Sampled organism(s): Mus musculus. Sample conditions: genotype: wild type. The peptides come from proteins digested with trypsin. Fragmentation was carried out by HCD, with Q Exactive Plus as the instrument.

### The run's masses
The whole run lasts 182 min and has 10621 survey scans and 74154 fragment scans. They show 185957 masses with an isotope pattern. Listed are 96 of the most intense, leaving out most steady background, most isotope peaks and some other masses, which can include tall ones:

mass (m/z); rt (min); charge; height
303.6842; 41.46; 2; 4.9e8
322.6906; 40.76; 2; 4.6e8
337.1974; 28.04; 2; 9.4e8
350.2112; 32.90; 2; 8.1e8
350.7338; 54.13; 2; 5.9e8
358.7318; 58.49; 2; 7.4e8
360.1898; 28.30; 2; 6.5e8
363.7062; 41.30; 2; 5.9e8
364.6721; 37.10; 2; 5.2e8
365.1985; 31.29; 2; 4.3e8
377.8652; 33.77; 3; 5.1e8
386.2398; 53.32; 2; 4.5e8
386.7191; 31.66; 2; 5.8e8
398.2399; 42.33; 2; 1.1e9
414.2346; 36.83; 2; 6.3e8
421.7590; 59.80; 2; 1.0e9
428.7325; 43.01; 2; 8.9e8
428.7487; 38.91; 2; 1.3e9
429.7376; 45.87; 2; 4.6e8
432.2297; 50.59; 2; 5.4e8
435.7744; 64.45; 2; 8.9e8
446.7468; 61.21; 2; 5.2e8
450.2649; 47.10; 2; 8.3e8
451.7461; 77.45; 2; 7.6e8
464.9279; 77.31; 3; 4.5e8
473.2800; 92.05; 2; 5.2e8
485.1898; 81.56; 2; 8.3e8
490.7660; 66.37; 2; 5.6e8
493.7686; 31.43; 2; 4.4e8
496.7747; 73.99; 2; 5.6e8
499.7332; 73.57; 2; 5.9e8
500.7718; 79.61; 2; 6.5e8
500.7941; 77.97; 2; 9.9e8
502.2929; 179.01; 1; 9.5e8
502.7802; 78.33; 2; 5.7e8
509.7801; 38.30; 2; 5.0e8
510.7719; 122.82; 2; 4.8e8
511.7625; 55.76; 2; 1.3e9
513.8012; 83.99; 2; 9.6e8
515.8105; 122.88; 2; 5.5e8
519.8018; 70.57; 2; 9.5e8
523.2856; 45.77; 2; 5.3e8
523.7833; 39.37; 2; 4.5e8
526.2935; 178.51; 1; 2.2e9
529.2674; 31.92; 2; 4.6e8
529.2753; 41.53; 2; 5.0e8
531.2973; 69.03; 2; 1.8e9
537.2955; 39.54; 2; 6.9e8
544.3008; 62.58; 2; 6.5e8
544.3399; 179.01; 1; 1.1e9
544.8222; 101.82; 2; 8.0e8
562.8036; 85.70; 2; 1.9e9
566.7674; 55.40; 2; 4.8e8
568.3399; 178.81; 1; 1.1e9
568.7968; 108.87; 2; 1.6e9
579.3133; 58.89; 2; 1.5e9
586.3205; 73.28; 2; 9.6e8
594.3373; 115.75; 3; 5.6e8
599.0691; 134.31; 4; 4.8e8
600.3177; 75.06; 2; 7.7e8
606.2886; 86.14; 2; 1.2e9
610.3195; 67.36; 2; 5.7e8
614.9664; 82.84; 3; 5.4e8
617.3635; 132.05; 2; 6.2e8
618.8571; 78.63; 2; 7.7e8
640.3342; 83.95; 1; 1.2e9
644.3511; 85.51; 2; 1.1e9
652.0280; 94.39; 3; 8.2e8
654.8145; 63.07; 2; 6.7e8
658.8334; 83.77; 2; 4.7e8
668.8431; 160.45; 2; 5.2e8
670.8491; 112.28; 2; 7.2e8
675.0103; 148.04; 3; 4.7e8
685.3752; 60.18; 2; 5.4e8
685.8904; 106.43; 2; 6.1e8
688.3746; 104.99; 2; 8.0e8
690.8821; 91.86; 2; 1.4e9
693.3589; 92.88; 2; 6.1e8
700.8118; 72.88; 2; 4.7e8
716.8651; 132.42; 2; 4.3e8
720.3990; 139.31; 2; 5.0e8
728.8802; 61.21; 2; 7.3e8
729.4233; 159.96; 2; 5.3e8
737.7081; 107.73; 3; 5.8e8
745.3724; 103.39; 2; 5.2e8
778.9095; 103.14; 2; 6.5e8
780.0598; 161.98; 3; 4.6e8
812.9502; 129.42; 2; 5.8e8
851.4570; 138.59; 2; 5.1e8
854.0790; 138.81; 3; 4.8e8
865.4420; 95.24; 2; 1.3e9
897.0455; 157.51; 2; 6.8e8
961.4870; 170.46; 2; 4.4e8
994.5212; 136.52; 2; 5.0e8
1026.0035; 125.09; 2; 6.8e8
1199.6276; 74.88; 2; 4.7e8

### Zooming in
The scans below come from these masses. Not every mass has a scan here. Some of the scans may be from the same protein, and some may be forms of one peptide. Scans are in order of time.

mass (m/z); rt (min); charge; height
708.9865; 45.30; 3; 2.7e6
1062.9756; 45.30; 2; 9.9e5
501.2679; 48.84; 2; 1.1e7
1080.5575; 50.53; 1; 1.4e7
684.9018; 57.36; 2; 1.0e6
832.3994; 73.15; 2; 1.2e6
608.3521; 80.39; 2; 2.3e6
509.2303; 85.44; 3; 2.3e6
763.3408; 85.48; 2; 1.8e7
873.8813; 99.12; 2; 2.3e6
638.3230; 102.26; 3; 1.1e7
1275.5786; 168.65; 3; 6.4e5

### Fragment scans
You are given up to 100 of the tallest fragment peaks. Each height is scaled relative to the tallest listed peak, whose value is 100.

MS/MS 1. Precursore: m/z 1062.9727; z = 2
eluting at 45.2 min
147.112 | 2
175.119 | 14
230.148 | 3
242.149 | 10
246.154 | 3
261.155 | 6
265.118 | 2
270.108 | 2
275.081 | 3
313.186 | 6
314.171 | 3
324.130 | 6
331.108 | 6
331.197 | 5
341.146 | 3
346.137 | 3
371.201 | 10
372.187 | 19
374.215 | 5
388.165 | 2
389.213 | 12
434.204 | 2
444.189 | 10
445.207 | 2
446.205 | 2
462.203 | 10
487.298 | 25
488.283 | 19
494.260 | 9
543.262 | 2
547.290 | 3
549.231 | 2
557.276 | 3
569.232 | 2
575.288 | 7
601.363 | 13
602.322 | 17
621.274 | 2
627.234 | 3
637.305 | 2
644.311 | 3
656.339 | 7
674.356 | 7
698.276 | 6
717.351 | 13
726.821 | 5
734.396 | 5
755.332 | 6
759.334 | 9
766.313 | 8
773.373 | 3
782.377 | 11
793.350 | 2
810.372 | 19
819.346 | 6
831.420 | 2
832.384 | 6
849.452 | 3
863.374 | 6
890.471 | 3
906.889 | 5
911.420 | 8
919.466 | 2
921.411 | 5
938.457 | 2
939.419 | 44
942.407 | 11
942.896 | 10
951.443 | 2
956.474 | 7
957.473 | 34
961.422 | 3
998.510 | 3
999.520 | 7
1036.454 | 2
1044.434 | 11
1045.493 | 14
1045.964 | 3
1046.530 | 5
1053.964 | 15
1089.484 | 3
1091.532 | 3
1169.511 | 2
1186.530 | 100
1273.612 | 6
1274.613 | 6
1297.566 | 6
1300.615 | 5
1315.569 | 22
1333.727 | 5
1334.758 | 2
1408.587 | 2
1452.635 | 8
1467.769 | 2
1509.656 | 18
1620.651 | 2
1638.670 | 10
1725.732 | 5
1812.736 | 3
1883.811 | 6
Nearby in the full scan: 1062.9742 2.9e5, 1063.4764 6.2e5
Possible sequences:
- LQASSEGHEPQEDDDLAQR, very strong
Protein: Small ribosomal subunit protein mS23 (Mrps23, Q8VE22)
Ion assignments: {"175.119": "y1", "242.149": "b2", "313.186": "b3", "324.130": "internal EGH", "374.215": "y3", "487.298": "y4", "602.322": "y5", "717.351": "y6", "726.821": "y12²⁺", "755.332": "y13²⁺", "782.377": "a8", "793.350": "b8-NH3", "810.372": "b8", "832.384": "y7", "863.374": "y15²⁺", "906.889": "y16²⁺", "911.420": "a9", "921.411": "b9-H2O", "939.419": "b9", "942.407": "y17²⁺", "961.422": "y8", "1036.454": "b10", "1053.964": "precursor-H2O²⁺", "1089.484": "y9", "1169.511": "y10-NH3", "1186.530": "y10", "1297.566": "y11-H2O", "1315.569": "y11", "1408.587": "b13", "1452.635": "y12", "1509.656": "y13", "1620.651": "b15-H2O", "1638.670": "b15", "1725.732": "y15", "1812.736": "y16", "1883.811": "y17"}

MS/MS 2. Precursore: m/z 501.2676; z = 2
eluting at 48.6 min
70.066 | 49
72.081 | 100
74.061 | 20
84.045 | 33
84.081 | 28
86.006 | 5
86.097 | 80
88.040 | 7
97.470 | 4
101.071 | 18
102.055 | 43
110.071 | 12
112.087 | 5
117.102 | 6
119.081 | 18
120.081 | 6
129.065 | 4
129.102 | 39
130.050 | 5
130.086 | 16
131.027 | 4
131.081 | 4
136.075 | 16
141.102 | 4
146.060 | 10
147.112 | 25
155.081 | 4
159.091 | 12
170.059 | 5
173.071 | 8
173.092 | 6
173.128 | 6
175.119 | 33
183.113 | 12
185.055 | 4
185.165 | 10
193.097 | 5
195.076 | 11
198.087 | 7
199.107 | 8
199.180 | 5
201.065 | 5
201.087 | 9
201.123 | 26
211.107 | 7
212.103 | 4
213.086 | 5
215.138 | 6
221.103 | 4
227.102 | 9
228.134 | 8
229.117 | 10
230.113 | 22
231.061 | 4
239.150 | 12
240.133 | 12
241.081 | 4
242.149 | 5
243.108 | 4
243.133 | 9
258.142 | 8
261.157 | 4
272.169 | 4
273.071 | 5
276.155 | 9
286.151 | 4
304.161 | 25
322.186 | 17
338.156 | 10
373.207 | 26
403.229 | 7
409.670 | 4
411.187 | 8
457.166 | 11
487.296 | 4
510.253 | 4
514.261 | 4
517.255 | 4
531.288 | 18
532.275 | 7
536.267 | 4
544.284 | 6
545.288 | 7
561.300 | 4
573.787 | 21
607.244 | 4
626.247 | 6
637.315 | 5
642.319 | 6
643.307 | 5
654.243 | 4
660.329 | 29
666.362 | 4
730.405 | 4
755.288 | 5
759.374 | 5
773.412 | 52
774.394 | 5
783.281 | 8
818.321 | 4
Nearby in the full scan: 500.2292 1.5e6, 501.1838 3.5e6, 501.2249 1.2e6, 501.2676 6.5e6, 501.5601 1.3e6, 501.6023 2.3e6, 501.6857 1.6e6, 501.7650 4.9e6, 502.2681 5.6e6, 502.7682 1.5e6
Possible sequences:
- EVLEQVER, very strong
Protein: Tyrosine-protein kinase Fyn (Fyn, P39688) (or a close relative)
Ion assignments: {"72.081": "imm. V", "84.045": "imm. E-H2O", "86.097": "imm. L/I", "101.071": "imm. Q", "102.055": "a1", "112.087": "imm. R-NH3", "175.119": "y1", "201.123": "a2", "211.107": "b2-H2O", "229.117": "b2", "286.151": "y2-H2O", "304.161": "y2", "403.229": "y3", "514.261": "y4-NH3", "531.288": "y4", "642.319": "y5-H2O", "643.307": "y5-NH3", "660.329": "y5", "773.412": "y6"}

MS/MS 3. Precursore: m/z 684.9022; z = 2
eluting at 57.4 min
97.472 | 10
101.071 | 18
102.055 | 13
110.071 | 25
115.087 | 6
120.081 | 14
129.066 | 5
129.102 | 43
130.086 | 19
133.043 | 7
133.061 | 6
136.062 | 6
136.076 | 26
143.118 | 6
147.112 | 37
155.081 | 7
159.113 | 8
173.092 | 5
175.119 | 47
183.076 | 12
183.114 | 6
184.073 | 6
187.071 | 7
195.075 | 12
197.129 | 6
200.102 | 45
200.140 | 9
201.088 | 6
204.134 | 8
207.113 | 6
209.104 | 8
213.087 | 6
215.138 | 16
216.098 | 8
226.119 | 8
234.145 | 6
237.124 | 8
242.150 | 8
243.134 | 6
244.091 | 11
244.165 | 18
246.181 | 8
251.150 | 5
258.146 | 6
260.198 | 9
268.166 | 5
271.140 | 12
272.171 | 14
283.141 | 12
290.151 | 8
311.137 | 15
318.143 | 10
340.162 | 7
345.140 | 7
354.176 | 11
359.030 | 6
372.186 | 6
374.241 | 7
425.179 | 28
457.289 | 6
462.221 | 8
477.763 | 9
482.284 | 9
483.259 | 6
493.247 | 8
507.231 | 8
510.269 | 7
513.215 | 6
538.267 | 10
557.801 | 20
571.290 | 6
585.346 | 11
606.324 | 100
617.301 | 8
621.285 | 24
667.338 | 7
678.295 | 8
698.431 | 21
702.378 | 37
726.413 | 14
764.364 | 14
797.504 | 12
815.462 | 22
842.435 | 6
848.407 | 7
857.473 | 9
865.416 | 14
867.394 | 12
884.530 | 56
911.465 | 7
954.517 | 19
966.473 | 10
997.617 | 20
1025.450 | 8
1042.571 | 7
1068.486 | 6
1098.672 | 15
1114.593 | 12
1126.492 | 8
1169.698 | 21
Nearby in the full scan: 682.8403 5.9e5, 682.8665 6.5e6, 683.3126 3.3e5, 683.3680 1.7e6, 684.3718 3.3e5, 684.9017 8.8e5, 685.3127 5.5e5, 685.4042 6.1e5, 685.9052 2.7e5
Possible sequences:
- AQATISVLQK[+57.0215]PR, strong
Protein: Neuroplastin (Nptn, P97300)
Ion assignments: {"101.071": "imm. Q", "175.119": "y1", "183.076": "b2-NH3", "200.102": "b2", "271.140": "b3", "272.171": "y2", "354.176": "b4-H2O", "372.186": "b4", "457.289": "y3", "585.346": "y4", "698.431": "y5", "797.504": "y6", "884.530": "y7", "997.617": "y8", "1169.698": "y10"}

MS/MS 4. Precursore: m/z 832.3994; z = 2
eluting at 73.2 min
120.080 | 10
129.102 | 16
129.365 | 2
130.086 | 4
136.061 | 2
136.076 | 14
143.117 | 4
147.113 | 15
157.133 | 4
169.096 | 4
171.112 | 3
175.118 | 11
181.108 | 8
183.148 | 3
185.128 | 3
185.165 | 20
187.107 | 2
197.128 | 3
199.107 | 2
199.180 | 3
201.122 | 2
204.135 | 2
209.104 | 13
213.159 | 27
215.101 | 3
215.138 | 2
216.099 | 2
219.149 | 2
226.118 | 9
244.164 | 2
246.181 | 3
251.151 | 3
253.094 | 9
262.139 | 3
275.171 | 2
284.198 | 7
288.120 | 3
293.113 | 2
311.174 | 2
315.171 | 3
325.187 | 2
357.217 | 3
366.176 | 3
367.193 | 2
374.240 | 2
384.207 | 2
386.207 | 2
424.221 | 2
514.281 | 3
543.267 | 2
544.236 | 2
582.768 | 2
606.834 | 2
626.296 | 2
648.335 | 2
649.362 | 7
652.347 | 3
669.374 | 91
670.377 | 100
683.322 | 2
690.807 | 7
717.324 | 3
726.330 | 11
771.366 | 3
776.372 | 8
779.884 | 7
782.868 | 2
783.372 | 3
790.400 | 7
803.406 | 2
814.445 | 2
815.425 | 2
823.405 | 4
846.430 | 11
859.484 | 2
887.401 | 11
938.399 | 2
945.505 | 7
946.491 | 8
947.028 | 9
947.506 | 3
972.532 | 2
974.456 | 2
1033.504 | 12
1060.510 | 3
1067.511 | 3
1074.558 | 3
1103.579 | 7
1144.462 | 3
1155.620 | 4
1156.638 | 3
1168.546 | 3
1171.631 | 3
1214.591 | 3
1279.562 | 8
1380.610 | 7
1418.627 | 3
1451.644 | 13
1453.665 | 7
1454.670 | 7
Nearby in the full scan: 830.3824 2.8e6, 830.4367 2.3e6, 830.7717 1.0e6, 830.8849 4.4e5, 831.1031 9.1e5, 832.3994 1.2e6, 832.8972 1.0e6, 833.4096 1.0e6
Possible sequences:
- VLATDMSC[+57.0215]HFQQVK, very strong
Protein: Dual specificity calcium/calmodulin-dependent 3',5'-cyclic nucleotide phosphodiesterase 1B (Pde1b, Q01065)
Ion assignments: {"120.080": "imm. F", "129.102": "y1-H2O", "130.086": "y1-NH3", "147.113": "y1", "185.165": "a2", "213.159": "b2", "246.181": "y2", "284.198": "b3", "288.120": "internal ATD", "357.217": "y3-NH3", "374.240": "y3", "582.768": "y9²⁺", "649.362": "y5", "690.807": "y11²⁺", "717.324": "y12-H2O²⁺", "726.330": "y12²⁺", "782.868": "y13²⁺", "783.372": "y13²⁺ M+1", "823.405": "precursor-H2O²⁺", "1033.504": "y8", "1279.562": "y10", "1380.610": "y11", "1418.627": "b12", "1451.644": "y12"}

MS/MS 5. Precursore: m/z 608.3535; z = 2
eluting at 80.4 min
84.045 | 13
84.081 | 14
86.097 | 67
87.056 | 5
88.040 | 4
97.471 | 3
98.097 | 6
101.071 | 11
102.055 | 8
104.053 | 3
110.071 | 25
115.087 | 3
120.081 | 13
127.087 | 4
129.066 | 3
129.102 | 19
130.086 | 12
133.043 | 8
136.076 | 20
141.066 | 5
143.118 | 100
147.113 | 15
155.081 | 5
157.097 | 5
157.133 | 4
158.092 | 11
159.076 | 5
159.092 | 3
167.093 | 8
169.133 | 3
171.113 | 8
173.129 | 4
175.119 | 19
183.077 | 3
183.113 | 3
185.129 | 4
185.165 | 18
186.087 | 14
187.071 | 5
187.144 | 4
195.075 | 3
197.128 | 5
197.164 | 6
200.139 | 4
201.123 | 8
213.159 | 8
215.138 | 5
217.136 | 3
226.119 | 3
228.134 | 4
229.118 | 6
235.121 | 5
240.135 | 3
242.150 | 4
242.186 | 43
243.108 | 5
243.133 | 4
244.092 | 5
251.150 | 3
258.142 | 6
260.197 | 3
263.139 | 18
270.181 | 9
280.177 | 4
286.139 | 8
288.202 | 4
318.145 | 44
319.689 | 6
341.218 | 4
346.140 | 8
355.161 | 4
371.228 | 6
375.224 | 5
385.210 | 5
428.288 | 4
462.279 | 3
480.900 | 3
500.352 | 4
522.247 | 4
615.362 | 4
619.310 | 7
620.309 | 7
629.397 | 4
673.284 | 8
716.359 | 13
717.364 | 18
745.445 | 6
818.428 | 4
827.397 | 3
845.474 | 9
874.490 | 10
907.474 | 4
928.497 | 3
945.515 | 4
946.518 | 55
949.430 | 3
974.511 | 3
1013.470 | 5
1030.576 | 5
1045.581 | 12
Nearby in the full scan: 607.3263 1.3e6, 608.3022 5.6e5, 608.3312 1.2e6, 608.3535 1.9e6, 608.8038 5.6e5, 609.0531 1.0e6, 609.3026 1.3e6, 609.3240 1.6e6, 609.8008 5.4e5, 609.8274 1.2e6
Possible sequences:
- [+57.0215]-IVTSEEVIIR, strong
Protein: Neuroplastin (Nptn, P97300)
Ion assignments: {"84.045": "imm. E-H2O", "86.097": "imm. L/I", "102.055": "imm. E", "143.118": "a1", "158.092": "y1-NH3", "171.113": "b1", "175.119": "y1", "242.186": "a2", "270.181": "b2", "288.202": "y2", "371.228": "b3", "500.352": "y4", "629.397": "y5", "845.474": "y7", "928.497": "b8", "946.518": "y8", "1045.581": "y9"}

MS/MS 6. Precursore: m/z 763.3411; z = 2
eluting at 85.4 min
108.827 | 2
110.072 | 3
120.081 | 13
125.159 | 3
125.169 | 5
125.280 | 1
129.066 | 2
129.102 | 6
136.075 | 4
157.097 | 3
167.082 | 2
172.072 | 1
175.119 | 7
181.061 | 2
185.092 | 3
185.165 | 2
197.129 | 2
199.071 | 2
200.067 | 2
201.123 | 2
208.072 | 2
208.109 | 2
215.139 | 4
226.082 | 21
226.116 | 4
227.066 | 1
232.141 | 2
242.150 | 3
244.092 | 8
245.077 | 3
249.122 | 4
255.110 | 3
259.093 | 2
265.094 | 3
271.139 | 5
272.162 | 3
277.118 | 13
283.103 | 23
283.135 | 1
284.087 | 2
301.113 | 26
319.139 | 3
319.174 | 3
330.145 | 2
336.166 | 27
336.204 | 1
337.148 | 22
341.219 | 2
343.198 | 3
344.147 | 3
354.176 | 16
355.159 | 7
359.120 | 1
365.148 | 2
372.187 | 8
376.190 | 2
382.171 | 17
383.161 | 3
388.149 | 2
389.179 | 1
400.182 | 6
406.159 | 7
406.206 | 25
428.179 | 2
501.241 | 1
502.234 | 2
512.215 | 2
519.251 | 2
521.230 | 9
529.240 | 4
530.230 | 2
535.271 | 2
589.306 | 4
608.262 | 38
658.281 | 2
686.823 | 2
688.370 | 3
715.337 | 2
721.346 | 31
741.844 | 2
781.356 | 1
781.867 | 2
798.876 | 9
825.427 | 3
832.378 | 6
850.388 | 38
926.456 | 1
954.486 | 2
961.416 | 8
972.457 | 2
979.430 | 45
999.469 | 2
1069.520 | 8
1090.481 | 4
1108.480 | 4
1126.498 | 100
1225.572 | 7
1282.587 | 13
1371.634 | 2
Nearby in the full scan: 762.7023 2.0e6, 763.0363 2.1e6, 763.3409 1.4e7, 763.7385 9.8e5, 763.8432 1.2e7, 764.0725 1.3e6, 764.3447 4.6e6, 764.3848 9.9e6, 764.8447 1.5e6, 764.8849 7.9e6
Possible sequences:
- ENGVFEEISN[+0.9840]SSGR, very strong
Protein: Neuroplastin (Nptn, P97300)
Ion assignments: {"120.081": "imm. F", "129.102": "internal GV-CO", "157.097": "internal GV", "172.072": "internal NG", "175.119": "y1", "201.123": "internal IS", "226.082": "b2-H2O", "227.066": "b2-NH3", "232.141": "y2", "244.092": "b2", "249.122": "internal FE-CO", "259.093": "internal EE", "271.139": "internal NGV", "277.118": "internal FE", "283.103": "b3-H2O", "284.087": "b3-NH3", "301.113": "b3", "319.174": "y3", "372.187": "a4", "382.171": "b4-H2O", "388.149": "internal FEE-H2O", "389.179": "y4-NH3", "400.182": "b4", "406.159": "internal FEE", "406.206": "y4", "521.230": "y5", "529.240": "b5-H2O", "608.262": "y6", "658.281": "b6-H2O", "721.346": "y7", "832.378": "y8-H2O", "850.388": "y8", "961.416": "y9-H2O", "979.430": "y9", "1108.480": "y10-H2O", "1126.498": "y10", "1225.572": "y11", "1282.587": "y12"}

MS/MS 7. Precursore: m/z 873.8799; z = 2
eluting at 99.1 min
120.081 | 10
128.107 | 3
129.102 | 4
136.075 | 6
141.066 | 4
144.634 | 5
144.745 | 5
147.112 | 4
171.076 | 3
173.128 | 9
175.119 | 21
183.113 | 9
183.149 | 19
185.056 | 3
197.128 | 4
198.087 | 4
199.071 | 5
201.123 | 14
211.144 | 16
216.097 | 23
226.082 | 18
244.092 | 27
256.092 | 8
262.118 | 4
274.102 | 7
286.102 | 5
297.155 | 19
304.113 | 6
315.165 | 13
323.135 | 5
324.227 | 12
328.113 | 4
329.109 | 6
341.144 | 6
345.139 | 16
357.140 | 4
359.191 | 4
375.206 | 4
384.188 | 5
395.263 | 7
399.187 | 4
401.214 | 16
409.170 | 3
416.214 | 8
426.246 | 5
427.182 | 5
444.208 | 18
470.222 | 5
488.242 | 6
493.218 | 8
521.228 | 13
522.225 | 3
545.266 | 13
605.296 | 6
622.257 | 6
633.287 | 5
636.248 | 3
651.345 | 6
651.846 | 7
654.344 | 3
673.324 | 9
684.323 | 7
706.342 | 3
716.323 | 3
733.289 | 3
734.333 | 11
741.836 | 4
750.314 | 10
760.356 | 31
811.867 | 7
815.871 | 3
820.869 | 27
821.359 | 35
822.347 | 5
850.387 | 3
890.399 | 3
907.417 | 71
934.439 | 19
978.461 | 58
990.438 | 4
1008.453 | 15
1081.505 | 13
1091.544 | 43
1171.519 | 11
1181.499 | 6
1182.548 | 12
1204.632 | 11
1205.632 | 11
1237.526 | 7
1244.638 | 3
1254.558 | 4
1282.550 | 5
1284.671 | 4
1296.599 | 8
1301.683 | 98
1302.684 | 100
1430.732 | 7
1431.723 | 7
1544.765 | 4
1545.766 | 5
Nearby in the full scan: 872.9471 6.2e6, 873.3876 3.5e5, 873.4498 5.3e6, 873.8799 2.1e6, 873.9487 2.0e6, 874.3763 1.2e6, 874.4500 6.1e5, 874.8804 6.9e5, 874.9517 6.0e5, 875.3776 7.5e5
Possible sequences: no peptide assigned
Some peaks fit a peptide that may have been co-isolated: VTNEPILAFSQGSPER, 2+, precursor 872.95. Ions: y1 175.119, b2 201.123, b3 315.165, y3 401.214, b4 444.208, y4 488.242, y5 545.266, b6 654.344, y6 673.324, y7 760.356, y9 978.461, y10 1091.544, y11 1204.632, y12 1301.683, y13 1430.732, y14 1544.765

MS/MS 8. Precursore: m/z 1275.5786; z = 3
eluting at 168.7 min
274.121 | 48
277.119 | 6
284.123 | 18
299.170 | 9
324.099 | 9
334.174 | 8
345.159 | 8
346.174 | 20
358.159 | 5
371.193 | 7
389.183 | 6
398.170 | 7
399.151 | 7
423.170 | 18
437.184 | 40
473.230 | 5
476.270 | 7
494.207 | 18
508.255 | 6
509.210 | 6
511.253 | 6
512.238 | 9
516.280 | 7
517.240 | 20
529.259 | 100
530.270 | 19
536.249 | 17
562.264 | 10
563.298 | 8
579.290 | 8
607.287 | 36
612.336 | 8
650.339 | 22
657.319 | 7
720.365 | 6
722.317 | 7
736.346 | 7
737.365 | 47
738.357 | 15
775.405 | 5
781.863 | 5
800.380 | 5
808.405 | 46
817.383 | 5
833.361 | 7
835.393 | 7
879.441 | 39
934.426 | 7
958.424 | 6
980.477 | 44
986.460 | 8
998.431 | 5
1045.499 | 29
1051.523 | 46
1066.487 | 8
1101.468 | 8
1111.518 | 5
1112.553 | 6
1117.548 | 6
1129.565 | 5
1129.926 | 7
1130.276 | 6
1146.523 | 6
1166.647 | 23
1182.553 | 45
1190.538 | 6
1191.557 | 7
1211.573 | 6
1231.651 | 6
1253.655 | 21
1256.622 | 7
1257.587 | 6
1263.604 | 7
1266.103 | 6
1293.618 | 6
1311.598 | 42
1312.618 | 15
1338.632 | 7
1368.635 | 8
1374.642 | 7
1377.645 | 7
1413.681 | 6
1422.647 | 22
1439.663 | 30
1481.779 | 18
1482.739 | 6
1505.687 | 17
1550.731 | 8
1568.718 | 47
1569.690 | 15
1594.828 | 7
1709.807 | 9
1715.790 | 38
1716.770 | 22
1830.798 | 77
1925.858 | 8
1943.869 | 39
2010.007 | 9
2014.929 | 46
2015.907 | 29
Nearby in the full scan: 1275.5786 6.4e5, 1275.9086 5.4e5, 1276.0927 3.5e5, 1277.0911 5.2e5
Possible sequences:
- DPEERPTFEYLQGFLEDYFTATEPQYQPGENL as its M+1 isotope, strong
Protein: Tyrosine-protein kinase Fyn (Fyn, P39688)
Ion assignments: {"358.159": "y3-NH3", "511.253": "y5-H2O", "512.238": "y5-NH3", "529.259": "y5", "657.319": "y6", "781.863": "b13²⁺", "1045.499": "y9", "1101.468": "b9", "1257.587": "y11-H2O", "1377.645": "b11", "1505.687": "b12", "1709.807": "b14", "1716.770": "b29-NH3²⁺"}

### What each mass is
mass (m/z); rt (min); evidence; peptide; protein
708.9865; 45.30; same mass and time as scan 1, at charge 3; LQASSEGHEPQEDDDLAQR; Mrps23
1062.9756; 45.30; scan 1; LQASSEGHEPQEDDDLAQR; Mrps23
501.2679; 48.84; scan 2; EVLEQVER; Fyn (or a close relative)
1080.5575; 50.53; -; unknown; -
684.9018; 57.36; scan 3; AQATISVLQK[+57.0215]PR; Nptn
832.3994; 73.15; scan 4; VLATDMSC[+57.0215]HFQQVK; Pde1b
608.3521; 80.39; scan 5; [+57.0215]-IVTSEEVIIR; Nptn
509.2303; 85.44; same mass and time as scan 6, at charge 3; ENGVFEEISN[+0.9840]SSGR; Nptn
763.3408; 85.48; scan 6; ENGVFEEISN[+0.9840]SSGR; Nptn
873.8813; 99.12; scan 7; unknown; -
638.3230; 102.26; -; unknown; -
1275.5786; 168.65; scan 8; DPEERPTFEYLQGFLEDYFTATEPQYQPGENL as its M+1 isotope; Fyn

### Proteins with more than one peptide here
- Scans 2 and 8: 2 peptides of Tyrosine-protein kinase Fyn (Fyn, P39688). These scans cover residues 474-481 and 506-537 of its 537 residues. 1 of the peptides could also come from a close relative.
- Scans 3, 5 and 6: 3 peptides of Neuroplastin (Nptn, P97300). These scans cover residues 138-159 and 274-287 of its 397 residues.